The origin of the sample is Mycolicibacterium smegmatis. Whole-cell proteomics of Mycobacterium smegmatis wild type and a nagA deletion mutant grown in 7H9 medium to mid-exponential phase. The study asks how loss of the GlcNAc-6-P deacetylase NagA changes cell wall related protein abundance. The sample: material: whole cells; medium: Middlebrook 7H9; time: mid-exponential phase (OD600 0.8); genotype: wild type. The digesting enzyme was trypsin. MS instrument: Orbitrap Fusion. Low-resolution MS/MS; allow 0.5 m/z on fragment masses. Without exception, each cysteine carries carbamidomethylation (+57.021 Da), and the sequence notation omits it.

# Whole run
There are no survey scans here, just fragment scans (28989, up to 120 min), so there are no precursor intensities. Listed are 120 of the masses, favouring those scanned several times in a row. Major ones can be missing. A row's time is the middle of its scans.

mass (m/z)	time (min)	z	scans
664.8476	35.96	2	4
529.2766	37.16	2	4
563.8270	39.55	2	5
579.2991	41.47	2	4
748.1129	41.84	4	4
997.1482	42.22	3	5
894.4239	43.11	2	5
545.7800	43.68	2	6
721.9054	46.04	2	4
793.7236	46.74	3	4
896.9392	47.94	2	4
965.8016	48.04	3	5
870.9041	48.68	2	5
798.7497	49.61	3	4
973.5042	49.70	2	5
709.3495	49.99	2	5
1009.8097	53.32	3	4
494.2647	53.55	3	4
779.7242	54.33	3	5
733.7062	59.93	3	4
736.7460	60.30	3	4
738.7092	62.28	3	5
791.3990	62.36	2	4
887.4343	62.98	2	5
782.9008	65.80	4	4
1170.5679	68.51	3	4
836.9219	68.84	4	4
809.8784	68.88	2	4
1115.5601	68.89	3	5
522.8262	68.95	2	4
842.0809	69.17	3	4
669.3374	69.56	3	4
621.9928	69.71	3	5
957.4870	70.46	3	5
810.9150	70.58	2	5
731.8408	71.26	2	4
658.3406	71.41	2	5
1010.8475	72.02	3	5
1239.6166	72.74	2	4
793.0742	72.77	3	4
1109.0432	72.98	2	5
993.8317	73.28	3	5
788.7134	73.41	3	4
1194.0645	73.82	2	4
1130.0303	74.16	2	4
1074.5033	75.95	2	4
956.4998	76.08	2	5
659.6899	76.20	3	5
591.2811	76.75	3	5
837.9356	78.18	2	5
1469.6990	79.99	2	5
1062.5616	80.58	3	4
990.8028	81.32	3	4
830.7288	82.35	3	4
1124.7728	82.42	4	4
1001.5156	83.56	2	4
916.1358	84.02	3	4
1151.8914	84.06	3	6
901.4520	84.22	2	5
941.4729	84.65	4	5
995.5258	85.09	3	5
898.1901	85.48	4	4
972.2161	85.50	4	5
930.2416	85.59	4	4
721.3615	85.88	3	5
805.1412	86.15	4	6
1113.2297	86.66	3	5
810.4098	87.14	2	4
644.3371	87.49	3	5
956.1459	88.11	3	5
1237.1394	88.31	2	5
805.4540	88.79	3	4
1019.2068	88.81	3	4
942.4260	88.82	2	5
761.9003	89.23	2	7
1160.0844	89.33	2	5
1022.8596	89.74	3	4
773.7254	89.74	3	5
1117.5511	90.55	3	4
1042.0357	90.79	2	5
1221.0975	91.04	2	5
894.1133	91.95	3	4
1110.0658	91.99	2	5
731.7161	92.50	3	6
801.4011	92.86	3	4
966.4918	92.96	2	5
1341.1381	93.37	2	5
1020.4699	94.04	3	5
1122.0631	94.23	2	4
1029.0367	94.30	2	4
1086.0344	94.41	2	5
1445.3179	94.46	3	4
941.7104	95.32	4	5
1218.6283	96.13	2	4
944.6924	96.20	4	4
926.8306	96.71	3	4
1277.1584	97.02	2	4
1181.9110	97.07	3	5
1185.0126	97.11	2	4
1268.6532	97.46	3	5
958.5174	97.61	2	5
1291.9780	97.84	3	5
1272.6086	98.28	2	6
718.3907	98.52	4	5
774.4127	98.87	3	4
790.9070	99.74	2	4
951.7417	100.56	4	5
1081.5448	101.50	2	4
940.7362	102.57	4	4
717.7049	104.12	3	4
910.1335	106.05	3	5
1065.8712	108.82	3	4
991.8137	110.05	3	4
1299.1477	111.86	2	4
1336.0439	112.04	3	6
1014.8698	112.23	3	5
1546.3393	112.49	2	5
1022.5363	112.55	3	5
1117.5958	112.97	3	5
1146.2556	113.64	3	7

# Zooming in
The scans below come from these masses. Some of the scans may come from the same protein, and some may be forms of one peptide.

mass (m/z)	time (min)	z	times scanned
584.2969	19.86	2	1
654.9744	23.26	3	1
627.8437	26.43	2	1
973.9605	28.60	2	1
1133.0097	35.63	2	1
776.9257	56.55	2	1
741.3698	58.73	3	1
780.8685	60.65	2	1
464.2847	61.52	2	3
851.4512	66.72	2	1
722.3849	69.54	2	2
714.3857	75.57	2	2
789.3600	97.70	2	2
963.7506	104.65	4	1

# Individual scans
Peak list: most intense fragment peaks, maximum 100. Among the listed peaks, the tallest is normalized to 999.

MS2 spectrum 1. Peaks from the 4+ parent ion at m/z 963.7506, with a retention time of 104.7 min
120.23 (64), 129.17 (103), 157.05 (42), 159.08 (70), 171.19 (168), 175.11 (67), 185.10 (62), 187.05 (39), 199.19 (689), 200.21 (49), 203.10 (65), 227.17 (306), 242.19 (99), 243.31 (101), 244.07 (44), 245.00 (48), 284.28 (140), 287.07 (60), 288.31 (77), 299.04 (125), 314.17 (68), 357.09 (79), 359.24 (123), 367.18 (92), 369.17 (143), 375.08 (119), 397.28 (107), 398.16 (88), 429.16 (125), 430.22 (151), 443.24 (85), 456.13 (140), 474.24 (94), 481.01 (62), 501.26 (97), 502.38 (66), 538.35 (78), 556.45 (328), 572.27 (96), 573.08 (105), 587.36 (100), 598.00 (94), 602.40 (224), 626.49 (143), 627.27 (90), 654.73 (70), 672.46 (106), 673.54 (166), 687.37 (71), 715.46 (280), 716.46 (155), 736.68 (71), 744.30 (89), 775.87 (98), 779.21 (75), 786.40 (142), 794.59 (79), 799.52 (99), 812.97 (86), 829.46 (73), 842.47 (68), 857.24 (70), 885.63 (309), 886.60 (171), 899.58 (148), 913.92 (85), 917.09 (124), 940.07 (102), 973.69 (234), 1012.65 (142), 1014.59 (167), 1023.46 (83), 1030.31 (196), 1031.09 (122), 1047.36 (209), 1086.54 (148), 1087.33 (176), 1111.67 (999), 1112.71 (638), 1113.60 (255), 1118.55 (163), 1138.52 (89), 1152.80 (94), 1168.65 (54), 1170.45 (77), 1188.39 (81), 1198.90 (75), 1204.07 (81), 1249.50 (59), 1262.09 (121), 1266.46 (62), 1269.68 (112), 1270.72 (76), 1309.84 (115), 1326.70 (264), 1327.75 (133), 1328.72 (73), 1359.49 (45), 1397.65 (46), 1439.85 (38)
Top hit: LISDGDVAGAISACRPDSGTDLLAGIGGTPEGIITAAAIR
Match confidence: near certain, 98%
Peak annotations: 157.05 y1-18 | 175.11 y1 | 199.19 a2 | 227.17 b2 | 288.31 y2 | 314.17 b3 | 359.24 y3 | 429.16 b4 | 430.22 y4 | 501.26 y5 | 556.45 y11^2 | 602.40 y6 | 715.46 y7 | 716.46 y7 M+1 | 885.63 y9 | 886.60 y9 M+1 | 899.58 b10 | 1012.65 b11 | 1014.59 y10 | 1030.31 b21^2 | 1086.54 b22^2 | 1111.67 y11 | 1112.71 y11 M+1 | 1269.68 y13 | 1270.72 y13 M+1 | 1326.70 y14 | 1327.75 y14 M+1 | 1439.85 y15

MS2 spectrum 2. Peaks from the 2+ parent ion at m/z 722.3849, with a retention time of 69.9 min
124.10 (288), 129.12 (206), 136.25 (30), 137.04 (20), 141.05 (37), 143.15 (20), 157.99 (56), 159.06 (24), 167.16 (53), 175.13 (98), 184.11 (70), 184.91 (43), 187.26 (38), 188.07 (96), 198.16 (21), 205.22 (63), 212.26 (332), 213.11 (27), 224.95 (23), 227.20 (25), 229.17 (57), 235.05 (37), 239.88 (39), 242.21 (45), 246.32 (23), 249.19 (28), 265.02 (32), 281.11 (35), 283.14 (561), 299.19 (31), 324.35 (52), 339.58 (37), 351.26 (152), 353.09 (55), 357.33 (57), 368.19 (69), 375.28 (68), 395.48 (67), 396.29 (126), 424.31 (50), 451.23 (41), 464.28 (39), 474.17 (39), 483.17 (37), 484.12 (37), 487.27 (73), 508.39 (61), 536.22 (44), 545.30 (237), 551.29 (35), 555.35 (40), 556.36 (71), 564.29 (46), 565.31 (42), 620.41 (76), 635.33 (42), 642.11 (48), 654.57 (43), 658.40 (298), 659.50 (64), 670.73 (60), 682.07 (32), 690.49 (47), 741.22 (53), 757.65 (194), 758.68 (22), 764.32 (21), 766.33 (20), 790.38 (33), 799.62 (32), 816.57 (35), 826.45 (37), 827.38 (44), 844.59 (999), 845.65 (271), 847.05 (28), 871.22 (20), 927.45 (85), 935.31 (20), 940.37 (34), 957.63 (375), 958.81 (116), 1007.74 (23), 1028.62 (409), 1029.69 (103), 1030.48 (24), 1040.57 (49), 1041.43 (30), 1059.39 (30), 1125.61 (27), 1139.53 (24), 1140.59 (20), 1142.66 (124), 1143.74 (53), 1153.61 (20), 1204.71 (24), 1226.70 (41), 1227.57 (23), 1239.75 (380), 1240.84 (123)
Top hit: GM[+15.9949]PNAISVLAVAER
Match confidence: near certain, 99%
Peak annotations: 175.13 y1 | 188.07 b2-17 | 205.22 b2 | 375.28 y3 | 487.27 b5 | 545.30 y5 | 658.40 y6 | 659.50 y6 M+1 | 757.65 y7 | 758.68 y7 M+1 | 826.45 y8-18 | 844.59 y8 | 845.65 y8 M+1 | 957.63 y9 | 958.81 y9 M+1 | 1028.62 y10 | 1029.69 y10 M+1 | 1125.61 y11-17 | 1142.66 y11 | 1143.74 y11 M+1 | 1239.75 y12 | 1240.84 y12 M+1

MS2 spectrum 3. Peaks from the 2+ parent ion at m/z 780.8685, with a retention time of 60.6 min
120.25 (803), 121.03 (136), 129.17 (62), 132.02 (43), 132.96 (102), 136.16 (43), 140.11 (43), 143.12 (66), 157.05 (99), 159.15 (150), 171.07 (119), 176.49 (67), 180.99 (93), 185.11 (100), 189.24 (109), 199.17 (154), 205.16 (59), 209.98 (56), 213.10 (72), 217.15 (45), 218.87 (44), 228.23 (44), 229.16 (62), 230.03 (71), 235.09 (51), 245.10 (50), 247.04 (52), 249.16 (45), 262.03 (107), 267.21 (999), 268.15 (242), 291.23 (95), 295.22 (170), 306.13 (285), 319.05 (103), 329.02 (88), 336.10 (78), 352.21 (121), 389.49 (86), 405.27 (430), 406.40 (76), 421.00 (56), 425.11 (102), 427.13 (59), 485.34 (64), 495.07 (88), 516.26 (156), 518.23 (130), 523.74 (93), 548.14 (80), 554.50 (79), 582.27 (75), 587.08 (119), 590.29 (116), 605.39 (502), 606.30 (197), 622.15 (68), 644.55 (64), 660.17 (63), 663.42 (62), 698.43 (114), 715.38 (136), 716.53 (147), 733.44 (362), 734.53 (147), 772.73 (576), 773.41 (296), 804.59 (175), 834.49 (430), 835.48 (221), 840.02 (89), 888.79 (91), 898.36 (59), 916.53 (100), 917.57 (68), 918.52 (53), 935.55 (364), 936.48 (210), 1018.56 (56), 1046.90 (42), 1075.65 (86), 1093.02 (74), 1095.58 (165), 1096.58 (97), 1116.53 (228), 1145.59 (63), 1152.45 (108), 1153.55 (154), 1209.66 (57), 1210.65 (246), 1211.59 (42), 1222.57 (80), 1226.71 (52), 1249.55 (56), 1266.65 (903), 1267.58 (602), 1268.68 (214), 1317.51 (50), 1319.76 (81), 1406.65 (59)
Top hit: FFGGGCTTQSIVMR
Match confidence: near certain, 99%
Peak annotations: 157.05 y1-18 | 267.21 a2 | 295.22 b2 | 306.13 y2 | 352.21 b3 | 405.27 y3 | 406.40 y3 M+1 | 518.23 y4 | 605.39 y5 | 606.30 y5 M+1 | 715.38 y6-18 | 733.44 y6 | 734.53 y6 M+1 | 772.73 p-17^2 | 834.49 y7 | 835.48 y7 M+1 | 935.55 y8 | 936.48 y8 M+1 | 1095.58 y9 | 1096.58 y9 M+1 | 1152.45 y10 | 1209.66 y11 | 1249.55 y12-17 | 1266.65 y12 | 1267.58 y12 M+1

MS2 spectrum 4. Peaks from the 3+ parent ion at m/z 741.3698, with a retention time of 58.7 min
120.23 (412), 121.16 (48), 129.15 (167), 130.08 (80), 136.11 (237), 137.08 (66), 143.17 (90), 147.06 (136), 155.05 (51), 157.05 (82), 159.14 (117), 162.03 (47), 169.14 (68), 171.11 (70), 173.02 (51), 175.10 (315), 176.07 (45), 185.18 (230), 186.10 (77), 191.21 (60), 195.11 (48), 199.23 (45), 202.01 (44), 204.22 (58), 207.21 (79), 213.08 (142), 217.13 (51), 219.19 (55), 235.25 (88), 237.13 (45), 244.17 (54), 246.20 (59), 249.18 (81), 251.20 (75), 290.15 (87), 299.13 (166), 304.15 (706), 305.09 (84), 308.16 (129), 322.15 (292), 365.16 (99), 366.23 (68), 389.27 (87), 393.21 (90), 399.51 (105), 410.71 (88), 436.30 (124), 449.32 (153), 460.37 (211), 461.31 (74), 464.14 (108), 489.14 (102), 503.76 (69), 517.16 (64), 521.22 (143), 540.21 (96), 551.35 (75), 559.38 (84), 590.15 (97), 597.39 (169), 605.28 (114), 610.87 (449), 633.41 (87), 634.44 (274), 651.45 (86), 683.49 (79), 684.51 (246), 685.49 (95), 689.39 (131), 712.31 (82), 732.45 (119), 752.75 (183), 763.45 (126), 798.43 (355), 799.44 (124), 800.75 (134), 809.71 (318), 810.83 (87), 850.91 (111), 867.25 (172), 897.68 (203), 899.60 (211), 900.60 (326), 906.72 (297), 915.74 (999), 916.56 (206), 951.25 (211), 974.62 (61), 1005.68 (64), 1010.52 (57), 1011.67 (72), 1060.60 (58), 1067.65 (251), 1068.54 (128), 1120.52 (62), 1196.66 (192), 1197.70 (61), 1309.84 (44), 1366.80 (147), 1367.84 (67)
Top hit: SSFAPDGGHGLEGLVNSHALTR
Match confidence: near certain, 99%
Peak annotations: 120.23 imm F | 147.06 a2 | 157.05 b2-18 or y1-18 | 175.10 y1 or b2 | 195.11 y3^2 | 304.15 b3-18 | 322.15 b3 | 389.27 y3 | 393.21 b4 | 449.32 y8^2 | 460.37 y4 | 461.31 y4 M+1 | 521.22 y15^3 | 540.21 y16^3 | 597.39 y5 | 605.28 b6 | 610.87 y18^3 | 752.75 y14^2 | 798.43 y7 | 799.44 y7 M+1 | 809.71 y16^2 | 867.25 y17^2 | 915.74 y18^2 | 951.25 y19^2 | 1010.52 y9 | 1067.65 y10 | 1068.54 y10 M+1 | 1196.66 y11 | 1197.70 y11 M+1 | 1309.84 y12 | 1366.80 y13 | 1367.84 y13 M+1

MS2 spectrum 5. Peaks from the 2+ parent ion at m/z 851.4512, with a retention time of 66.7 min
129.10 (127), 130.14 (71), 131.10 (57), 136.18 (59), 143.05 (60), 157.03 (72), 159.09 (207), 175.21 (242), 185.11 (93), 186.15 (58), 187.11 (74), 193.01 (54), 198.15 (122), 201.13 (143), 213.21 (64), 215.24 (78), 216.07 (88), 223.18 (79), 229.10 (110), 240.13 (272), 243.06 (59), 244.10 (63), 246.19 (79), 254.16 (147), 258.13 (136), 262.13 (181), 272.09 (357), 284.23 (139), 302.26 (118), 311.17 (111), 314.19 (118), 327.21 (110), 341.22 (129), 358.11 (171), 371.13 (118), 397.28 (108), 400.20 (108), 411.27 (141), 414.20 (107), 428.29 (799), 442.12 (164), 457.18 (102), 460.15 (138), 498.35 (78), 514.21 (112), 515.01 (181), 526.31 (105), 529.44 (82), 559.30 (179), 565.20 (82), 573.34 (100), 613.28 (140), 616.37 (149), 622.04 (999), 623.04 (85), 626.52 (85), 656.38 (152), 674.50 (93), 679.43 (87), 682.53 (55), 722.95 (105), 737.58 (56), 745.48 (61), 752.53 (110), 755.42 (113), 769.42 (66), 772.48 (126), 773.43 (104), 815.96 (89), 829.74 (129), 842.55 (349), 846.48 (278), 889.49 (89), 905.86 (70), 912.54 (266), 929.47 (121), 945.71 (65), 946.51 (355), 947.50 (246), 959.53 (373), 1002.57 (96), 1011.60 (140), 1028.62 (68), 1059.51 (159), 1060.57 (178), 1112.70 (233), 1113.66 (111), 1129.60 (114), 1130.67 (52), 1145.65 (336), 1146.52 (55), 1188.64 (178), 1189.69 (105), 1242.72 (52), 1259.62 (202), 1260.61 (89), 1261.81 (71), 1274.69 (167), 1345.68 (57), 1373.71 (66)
Top hit: ASVSDITVCILDRPR
Match confidence: near certain, 99%
Peak annotations: 157.03 y1-18 | 159.09 b2 | 175.21 y1 | 240.13 b3-18 | 254.16 y2-18 | 258.13 b3 | 272.09 y2 | 327.21 b4-18 | 411.27 y3-17 | 428.29 y3 | 442.12 b5-18 | 460.15 b5 | 515.01 y8^2 | 526.31 y4-17 | 573.34 b6 | 622.04 y10^2 | 656.38 y5 | 679.43 y11^2 | 722.95 y12^2 | 745.48 a8 | 755.42 b8-18 | 769.42 y6 | 772.48 y13^2 | 815.96 y14^2 | 842.55 p-18^2 | 929.47 y7 | 1011.60 y8-17 | 1129.60 y9 | 1130.67 y9 M+1 | 1242.72 y10 | 1274.69 b12

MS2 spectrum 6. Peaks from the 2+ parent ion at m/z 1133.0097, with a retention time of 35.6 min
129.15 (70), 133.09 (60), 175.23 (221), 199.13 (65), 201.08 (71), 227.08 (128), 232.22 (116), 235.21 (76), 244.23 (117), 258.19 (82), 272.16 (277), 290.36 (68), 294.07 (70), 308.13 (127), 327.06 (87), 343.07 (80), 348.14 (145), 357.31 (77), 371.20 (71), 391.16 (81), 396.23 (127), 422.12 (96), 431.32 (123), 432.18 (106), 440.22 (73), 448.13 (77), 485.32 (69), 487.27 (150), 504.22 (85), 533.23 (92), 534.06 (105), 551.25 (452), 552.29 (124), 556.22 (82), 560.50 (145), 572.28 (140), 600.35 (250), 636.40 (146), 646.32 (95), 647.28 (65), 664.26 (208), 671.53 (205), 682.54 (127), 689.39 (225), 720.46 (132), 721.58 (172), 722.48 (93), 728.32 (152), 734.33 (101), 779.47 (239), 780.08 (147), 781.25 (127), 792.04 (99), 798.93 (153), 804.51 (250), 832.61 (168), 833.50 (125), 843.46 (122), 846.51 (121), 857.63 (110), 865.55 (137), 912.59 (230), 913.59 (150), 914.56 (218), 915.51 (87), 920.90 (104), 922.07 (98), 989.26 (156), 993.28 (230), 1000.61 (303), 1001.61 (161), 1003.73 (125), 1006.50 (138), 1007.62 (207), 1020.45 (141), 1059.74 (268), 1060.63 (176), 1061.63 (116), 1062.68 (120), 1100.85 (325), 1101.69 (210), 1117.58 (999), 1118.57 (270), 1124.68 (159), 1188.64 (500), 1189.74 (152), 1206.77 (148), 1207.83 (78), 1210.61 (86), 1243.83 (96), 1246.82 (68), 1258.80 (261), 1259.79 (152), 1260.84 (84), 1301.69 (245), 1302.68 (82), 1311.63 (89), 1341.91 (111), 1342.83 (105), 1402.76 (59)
Top hit: CM[+15.9949]GGEIQATLAPTDDEERQK
Match confidence: near certain, 99%
Peak annotations: 129.15 y1-18 | 133.09 a1 | 258.19 y2-17 | 308.13 b2 | 422.12 b4 | 431.32 y3 | 533.23 b5-18 | 551.25 b5 | 552.29 b5 M+1 | 560.50 y4 | 636.40 a6 | 646.32 b6-18 | 664.26 b6 | 689.39 y5 | 804.51 y6 | 1020.45 y8 | 1117.58 y9 | 1118.57 y9 M+1 | 1188.64 y10 | 1189.74 y10 M+1 | 1301.69 y11 | 1302.68 y11 M+1 | 1402.76 y12

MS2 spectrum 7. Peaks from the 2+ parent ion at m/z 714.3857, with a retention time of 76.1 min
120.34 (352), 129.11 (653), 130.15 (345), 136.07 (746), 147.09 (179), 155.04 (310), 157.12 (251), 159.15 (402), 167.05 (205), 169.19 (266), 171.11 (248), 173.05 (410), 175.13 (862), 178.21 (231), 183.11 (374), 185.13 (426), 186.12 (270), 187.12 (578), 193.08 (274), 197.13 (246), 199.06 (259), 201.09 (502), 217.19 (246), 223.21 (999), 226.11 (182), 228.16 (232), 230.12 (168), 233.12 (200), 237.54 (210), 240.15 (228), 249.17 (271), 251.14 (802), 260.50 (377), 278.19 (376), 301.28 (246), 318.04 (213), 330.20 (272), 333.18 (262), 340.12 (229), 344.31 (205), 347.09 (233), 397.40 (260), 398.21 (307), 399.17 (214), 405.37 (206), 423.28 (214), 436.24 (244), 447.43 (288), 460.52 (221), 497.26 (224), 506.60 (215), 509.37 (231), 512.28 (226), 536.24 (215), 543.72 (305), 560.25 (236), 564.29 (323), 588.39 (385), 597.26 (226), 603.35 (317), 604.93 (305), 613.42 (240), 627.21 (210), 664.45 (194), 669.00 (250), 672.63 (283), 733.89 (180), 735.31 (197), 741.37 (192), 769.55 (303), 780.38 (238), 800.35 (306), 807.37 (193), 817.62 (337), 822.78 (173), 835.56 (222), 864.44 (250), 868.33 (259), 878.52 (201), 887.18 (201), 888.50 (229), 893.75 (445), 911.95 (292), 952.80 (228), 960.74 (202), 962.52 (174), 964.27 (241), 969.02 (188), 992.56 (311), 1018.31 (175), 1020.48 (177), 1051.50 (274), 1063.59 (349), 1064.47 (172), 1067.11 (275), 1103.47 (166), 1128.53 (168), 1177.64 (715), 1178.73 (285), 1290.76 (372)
Top hit: HLNAVITDLFER
Match confidence: near certain, 99%
Peak annotations: 157.12 y1-18 | 175.13 y1 | 223.21 a2 | 233.12 b2-18 | 251.14 b2 | 436.24 b4 | 447.43 y7^2 | 564.29 y4 | 780.38 y6 | 864.44 b8 | 992.56 y8 | 1063.59 y9 | 1064.47 y9 M+1 | 1177.64 y10 | 1178.73 y10 M+1 | 1290.76 y11

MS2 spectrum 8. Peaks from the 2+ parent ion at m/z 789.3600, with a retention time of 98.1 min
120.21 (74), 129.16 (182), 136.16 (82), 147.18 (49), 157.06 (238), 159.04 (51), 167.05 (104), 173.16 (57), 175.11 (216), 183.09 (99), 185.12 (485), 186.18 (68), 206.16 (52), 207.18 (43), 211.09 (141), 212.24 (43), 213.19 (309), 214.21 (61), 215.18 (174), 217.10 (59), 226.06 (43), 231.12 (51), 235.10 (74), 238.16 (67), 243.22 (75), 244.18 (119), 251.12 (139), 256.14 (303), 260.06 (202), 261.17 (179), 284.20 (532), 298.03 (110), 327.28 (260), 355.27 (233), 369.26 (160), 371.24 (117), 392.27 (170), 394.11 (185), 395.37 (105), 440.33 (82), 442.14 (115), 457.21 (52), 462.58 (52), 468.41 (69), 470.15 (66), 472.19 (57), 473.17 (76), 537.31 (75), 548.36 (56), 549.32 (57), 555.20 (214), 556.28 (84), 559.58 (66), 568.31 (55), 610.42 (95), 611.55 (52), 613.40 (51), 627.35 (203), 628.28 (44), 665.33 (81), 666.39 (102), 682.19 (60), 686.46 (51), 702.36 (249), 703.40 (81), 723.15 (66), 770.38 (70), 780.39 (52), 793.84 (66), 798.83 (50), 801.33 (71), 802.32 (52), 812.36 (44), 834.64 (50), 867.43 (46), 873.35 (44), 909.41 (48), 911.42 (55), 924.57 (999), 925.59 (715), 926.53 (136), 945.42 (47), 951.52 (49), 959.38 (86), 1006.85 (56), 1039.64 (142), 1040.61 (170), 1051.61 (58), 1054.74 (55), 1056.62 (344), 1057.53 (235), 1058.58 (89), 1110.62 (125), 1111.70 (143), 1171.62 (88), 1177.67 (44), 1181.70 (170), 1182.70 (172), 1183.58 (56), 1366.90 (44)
Top hit: GAMFDPSAVFYMNK
Match confidence: very likely, 90%
Peak annotations: 120.21 imm F | 129.16 b2 or y1-18 | 136.16 imm Y | 147.18 y1 | 244.18 y2-17 | 260.06 b3 | 392.27 y3 | 537.31 y4-18 | 555.20 y4 | 556.28 y4 M+1 | 702.36 y5 | 703.40 y5 M+1 | 780.39 p-18^2 | 801.33 y6 | 959.38 y8 | 1056.62 y9 | 1057.53 y9 M+1 | 1171.62 y10

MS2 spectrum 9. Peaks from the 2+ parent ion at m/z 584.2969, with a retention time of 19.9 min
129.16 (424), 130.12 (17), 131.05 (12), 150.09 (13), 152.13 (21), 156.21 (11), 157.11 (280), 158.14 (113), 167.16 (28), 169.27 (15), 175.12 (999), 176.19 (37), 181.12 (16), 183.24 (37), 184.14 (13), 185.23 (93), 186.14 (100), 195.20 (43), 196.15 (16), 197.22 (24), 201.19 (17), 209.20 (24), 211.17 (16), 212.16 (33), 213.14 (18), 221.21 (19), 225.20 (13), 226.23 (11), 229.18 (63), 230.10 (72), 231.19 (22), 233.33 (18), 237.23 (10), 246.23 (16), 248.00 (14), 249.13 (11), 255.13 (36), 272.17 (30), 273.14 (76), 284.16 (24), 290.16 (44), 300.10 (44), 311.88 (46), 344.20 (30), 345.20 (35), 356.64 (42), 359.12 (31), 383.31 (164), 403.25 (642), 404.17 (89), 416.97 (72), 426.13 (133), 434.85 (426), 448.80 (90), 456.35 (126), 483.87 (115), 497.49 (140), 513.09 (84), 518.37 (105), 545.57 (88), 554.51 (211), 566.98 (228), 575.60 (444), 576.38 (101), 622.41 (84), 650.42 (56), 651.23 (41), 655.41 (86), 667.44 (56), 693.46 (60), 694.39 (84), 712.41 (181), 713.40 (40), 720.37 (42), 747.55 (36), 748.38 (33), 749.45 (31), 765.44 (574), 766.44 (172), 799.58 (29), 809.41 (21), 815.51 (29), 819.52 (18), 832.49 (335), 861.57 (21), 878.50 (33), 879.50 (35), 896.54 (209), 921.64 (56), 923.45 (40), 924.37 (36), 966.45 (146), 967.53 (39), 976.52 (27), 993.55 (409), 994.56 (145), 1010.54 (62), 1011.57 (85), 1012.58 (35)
Top hit: AIDRGHDLDR
Match confidence: near certain, 99%
Peak annotations: 157.11 a2 or y1-18 | 167.16 b2-18 | 175.12 y1 | 185.23 b2 | 273.14 y2-17 | 290.16 y2 | 383.31 b7^2 | 403.25 y3 | 404.17 y3 M+1 | 434.85 y7^2 | 456.35 b4 | 497.49 b9^2 | 518.37 y4 | 575.60 p-18^2 | 622.41 a6 | 650.42 b6 | 655.41 y5 | 694.39 y6-18 | 712.41 y6 | 713.40 y6 M+1 | 765.44 b7 | 766.44 b7 M+1 | 861.57 b8-17 | 878.50 b8 | 966.45 y8-17 | 967.53 y8-17 M+1 | 976.52 b9-17 | 993.55 b9 | 994.56 b9 M+1

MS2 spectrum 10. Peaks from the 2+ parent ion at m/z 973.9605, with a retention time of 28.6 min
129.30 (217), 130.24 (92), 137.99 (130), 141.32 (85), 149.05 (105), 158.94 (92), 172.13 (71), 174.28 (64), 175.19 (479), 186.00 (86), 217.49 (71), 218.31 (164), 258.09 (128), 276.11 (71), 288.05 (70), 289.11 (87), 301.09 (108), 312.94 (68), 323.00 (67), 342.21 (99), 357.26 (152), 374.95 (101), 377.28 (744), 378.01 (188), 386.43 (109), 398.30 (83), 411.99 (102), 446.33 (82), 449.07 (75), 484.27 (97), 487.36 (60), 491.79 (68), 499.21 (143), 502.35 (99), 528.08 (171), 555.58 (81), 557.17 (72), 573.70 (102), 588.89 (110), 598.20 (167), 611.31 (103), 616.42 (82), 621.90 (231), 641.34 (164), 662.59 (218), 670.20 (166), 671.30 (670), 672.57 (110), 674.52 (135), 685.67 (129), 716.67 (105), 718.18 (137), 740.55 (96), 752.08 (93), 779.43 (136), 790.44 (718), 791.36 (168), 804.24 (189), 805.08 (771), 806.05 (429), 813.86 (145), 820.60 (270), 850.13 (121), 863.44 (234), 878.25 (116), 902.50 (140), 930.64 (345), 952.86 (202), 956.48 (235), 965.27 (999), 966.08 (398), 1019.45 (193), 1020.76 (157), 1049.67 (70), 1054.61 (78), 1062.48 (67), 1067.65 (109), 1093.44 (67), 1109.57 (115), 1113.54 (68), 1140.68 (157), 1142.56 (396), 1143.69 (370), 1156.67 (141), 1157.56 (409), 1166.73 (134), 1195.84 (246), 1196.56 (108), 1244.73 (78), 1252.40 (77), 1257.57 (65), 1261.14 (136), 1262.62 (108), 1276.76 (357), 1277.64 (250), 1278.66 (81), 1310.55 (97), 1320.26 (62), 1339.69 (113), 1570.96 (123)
Top hit: WVGRGDKEGGDGAAVDAMR
Match confidence: very likely, 90%
Peak annotations: 175.19 y1 | 377.28 y3 | 499.21 b4 | 671.30 b6 | 790.44 y8 | 791.36 y8 M+1 | 965.27 p-18^2 | 1019.45 y11 | 1157.56 b11 | 1196.56 b12-18 | 1257.57 a13 | 1276.76 y13 | 1277.64 y13 M+1 | 1339.69 b14-17

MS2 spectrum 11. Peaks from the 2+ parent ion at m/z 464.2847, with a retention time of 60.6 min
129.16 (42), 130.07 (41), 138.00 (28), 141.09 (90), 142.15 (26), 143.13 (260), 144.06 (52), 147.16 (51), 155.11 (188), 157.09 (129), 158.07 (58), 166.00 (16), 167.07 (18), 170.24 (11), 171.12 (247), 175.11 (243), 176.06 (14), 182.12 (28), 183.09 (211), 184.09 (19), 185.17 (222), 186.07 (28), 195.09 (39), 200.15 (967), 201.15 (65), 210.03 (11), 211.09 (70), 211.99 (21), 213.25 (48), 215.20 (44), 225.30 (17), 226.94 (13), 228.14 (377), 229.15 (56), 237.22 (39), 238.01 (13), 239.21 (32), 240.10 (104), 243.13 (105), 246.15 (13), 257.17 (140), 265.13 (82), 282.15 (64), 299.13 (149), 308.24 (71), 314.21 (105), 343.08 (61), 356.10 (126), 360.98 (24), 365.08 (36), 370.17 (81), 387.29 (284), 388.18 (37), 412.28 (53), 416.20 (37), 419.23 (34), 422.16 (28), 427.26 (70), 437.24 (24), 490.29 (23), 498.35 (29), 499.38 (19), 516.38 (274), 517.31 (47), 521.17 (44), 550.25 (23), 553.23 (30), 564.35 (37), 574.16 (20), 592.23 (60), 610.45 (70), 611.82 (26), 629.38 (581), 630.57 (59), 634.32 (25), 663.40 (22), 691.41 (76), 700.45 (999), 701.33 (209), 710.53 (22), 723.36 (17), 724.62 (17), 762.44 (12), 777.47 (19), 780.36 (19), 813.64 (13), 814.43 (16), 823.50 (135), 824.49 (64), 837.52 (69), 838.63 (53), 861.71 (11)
Top hit: NLALELVR
Match confidence: near certain, 99%
Peak annotations: 157.09 y1-18 | 175.11 y1 | 200.15 a2 | 211.09 b2-17 | 228.14 b2 | 257.17 y2-17 | 282.15 b3-17 | 299.13 b3 | 370.17 y3-17 | 387.29 y3 | 388.18 y3 M+1 | 412.28 b4 | 498.35 y4-18 | 516.38 y4 | 517.31 y4 M+1 | 629.38 y5 | 630.57 y5 M+1 | 700.45 y6 | 701.33 y6 M+1

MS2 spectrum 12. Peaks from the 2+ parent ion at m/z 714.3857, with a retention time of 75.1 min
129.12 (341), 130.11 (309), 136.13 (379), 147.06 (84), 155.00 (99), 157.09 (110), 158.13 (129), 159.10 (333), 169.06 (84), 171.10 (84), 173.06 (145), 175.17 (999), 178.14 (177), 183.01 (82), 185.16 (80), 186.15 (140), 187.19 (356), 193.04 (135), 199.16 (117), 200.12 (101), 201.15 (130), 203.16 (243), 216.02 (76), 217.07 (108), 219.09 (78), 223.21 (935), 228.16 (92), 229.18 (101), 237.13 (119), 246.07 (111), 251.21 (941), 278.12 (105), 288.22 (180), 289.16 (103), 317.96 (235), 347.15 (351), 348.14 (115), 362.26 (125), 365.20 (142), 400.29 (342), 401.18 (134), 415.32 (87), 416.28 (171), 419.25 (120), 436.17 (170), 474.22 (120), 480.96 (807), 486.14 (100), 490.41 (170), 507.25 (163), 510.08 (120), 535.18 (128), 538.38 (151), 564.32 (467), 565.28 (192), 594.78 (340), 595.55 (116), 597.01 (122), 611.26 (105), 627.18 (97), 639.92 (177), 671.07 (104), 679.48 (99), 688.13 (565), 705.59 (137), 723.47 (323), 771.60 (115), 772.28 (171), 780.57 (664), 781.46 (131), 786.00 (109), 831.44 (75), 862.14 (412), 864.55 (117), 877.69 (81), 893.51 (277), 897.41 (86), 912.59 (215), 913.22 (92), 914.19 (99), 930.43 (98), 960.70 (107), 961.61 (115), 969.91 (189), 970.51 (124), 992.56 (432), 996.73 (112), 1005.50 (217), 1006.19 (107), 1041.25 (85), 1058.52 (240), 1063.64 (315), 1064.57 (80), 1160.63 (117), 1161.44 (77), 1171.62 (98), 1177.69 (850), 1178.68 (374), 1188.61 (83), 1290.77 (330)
The same precursor as scan 7. The peaks in common include scan 7's b8, y1, y4, y6, y8, y9, y10 and y11.
Top hit: HLNAVITDLFER
Match confidence: near certain, 99%
Peak annotations: 158.13 y1-17 | 175.17 y1 | 223.21 a2 | 251.21 b2 | 347.15 b3-18 | 365.20 b3 | 419.25 b4-17 | 436.17 b4 | 564.32 y4 | 565.28 y4 M+1 | 679.48 y5 | 705.59 p-18^2 | 780.57 y6 | 781.46 y6 M+1 | 864.55 b8 | 893.51 y7 | 992.56 y8 | 1063.64 y9 | 1064.57 y9 M+1 | 1160.63 y10-17 | 1161.44 y10-17 M+1 | 1177.69 y10 | 1178.68 y10 M+1 | 1290.77 y11

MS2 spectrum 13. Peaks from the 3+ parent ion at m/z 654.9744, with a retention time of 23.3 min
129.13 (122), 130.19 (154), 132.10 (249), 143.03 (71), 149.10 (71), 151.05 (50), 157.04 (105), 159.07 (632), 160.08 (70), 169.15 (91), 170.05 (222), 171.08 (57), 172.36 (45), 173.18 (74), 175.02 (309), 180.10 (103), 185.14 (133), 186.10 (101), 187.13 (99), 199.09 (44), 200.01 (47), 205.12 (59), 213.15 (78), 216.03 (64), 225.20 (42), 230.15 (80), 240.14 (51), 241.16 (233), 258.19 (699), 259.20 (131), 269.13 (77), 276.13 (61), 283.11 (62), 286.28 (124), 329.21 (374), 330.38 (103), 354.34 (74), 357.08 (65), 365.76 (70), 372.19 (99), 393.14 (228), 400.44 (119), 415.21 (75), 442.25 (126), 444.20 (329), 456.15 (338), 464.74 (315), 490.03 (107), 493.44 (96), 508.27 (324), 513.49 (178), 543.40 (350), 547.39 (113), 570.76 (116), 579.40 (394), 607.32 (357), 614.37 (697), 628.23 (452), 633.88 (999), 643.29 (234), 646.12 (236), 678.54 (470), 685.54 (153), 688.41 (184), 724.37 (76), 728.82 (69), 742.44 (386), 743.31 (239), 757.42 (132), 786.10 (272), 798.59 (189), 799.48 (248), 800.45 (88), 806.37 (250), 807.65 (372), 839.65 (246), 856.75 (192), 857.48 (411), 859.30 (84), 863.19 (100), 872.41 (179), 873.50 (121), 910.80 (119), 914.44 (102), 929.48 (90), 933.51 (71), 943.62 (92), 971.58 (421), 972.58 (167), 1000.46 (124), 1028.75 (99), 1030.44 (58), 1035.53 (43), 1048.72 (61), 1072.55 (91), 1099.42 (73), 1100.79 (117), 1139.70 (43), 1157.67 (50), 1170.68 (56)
Against scan 10, this peptide measures about 15.99 Da heavier. Recurring here: scan 10's b11 and y1. Moved by the same mass: scan 10's y3 to 393.14, y8 to 806.37, y11 to 1035.53.
Top hit: WVGRGDKEGGDGAAVDAM[+15.9949]R
Match confidence: near certain, 99%
Peak annotations: 159.07 imm W | 175.02 y1 | 258.19 a2 | 286.28 b2 | 329.21 b9^3 | 393.14 y3 | 400.44 b7^2 | 464.74 b8^2 | 490.03 y10^2 | 493.44 b9^2 | 508.27 y4 | 579.40 b11^2 | 607.32 y5 | 643.29 b13^2 | 678.54 y6 or b14^2 | 786.10 b16^2 | 799.48 b7 | 800.45 b7 M+1 | 806.37 y8 | 839.65 y17^2 | 1035.53 y11 | 1157.67 b11

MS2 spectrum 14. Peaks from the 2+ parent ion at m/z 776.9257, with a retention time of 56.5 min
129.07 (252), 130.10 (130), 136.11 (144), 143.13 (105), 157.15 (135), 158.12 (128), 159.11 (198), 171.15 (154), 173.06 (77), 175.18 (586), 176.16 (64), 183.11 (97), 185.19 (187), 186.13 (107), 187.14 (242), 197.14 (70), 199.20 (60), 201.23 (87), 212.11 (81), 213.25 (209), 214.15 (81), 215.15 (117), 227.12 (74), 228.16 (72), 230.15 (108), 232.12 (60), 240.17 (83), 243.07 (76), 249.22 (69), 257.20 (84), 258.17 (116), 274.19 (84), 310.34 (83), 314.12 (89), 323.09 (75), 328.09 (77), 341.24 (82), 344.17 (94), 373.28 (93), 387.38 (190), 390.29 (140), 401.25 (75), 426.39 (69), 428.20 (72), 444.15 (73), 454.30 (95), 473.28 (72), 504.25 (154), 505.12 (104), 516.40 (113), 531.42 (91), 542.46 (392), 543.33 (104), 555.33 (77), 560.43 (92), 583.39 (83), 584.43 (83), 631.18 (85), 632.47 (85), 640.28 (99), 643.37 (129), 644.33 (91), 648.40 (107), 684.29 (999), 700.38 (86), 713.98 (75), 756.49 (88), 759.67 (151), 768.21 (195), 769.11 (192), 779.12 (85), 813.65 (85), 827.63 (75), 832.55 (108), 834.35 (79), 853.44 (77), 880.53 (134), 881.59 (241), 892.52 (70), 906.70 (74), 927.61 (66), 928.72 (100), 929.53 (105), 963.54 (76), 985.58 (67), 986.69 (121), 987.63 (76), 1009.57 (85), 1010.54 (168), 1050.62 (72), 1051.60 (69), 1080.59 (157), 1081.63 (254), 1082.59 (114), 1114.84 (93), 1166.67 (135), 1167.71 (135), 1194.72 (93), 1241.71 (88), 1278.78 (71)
Against scan 11, the neutral mass is about 625.28 Da heavier. The peaks in common include that scan's y1, y3, y4 and y6. Moved by the same mass: scan 11's b2 to 853.44 (b8 here).
Top hit: GEAPDRNLALELVR
Match confidence: near certain, 99%
Peak annotations: 157.15 y1-18 | 159.11 a2 | 175.18 y1 | 187.14 b2 | 230.15 a3 | 240.17 b3-18 | 257.20 y2-17 | 258.17 b3 | 274.19 y2 | 387.38 y3 | 516.40 y4 | 542.46 y9^2 | 648.40 y11^2 | 684.29 y12^2 | 700.38 y6 | 768.21 p-18^2 | 813.65 y7 | 853.44 b8 | 906.70 b9-18 | 927.61 y8 | 1166.67 b11 | 1278.78 y11-17

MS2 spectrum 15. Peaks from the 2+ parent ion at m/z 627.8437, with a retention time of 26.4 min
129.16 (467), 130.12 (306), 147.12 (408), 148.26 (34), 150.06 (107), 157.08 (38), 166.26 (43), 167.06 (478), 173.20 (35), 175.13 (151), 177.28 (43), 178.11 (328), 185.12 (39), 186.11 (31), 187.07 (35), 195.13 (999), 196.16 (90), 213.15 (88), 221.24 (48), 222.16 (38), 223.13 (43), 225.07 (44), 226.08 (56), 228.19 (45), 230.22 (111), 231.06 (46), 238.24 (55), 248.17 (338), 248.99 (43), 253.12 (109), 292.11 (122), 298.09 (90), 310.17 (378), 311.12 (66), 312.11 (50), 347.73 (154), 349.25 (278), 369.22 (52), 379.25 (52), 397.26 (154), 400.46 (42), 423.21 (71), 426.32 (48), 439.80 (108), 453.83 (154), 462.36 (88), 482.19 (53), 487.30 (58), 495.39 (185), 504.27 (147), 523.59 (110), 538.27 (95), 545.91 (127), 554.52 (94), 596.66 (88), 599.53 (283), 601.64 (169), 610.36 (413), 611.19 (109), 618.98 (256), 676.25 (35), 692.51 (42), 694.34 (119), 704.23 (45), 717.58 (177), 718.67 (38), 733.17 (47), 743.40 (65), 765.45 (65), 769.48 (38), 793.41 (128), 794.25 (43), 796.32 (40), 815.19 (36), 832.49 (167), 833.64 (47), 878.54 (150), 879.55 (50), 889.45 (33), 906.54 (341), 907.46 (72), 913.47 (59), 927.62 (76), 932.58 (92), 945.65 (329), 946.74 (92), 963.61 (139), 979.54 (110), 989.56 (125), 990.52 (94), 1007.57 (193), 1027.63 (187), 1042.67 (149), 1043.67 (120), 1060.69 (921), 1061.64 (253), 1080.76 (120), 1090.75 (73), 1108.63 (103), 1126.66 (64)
Top hit: GHDLDRVLTTK
Match confidence: near certain, 99%
Peak annotations: 129.16 y1-18 | 147.12 y1 | 167.06 a2 | 195.13 b2 | 230.22 y2-18 | 248.17 y2 | 292.11 b3-18 | 310.17 b3 | 347.73 b6^2 | 349.25 y3 | 397.26 b7^2 | 423.21 b4 | 453.83 b8^2 | 462.36 y4 | 504.27 b9^2 | 538.27 b5 | 599.53 y10^2 | 618.98 p-18^2 | 694.34 b6 | 717.58 y6 | 718.67 y6 M+1 | 765.45 a7 | 793.41 b7 | 794.25 b7 M+1 | 832.49 y7 | 833.64 y7 M+1 | 878.54 a8 | 889.45 b8-17 | 906.54 b8 | 907.46 b8 M+1 | 927.62 y8-18 | 945.65 y8 | 946.74 y8 M+1 | 979.54 a9 | 989.56 b9-18 | 1007.57 b9 | 1042.67 y9-18 | 1043.67 y9-18 M+1 | 1060.69 y9 | 1061.64 y9 M+1 | 1090.75 b10-18 | 1108.63 b10

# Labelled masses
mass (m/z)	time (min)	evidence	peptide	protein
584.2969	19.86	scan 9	AIDRGHDLDR	glpX
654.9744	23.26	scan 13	WVGRGDKEGGDGAAVDAM[+15.9949]R	glpX
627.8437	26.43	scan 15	GHDLDRVLTTK	glpX
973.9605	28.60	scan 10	WVGRGDKEGGDGAAVDAMR	glpX
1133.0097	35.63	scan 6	CM[+15.9949]GGEIQATLAPTDDEERQK	glpX
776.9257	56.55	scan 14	GEAPDRNLALELVR	glpX
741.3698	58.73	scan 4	SSFAPDGGHGLEGLVNSHALTR	amidase (A0QY21)
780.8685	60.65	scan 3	FFGGGCTTQSIVMR	glpX
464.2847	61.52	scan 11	NLALELVR	glpX
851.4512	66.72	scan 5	ASVSDITVCILDRPR	glpX
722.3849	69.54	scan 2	GM[+15.9949]PNAISVLAVAER	glpX
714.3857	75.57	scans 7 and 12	HLNAVITDLFER	amidase (A0QY21)
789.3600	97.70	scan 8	GAMFDPSAVFYMNK	glpX
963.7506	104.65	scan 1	LISDGDVAGAISACRPDSGTDLLAGIGGTPEGIITAAAIR	glpX

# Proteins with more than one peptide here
- Scans 1, 2, 3, 5, 6, 8, 9, 10, 11, 13, 14 and 15: 11 peptides of Fructose-1,6-bisphosphatase (glpX, I7FJN7). These scans cover residues 25-38, 50-68, 123-150, 180-194, 211-285 and 311-324 of its 361 residues.
- Scans 4, 7 and 12: 2 peptides of amidase (MSMEG_3505, A0QY21). These scans cover residues 44-55 and 205-226 of its 490 residues.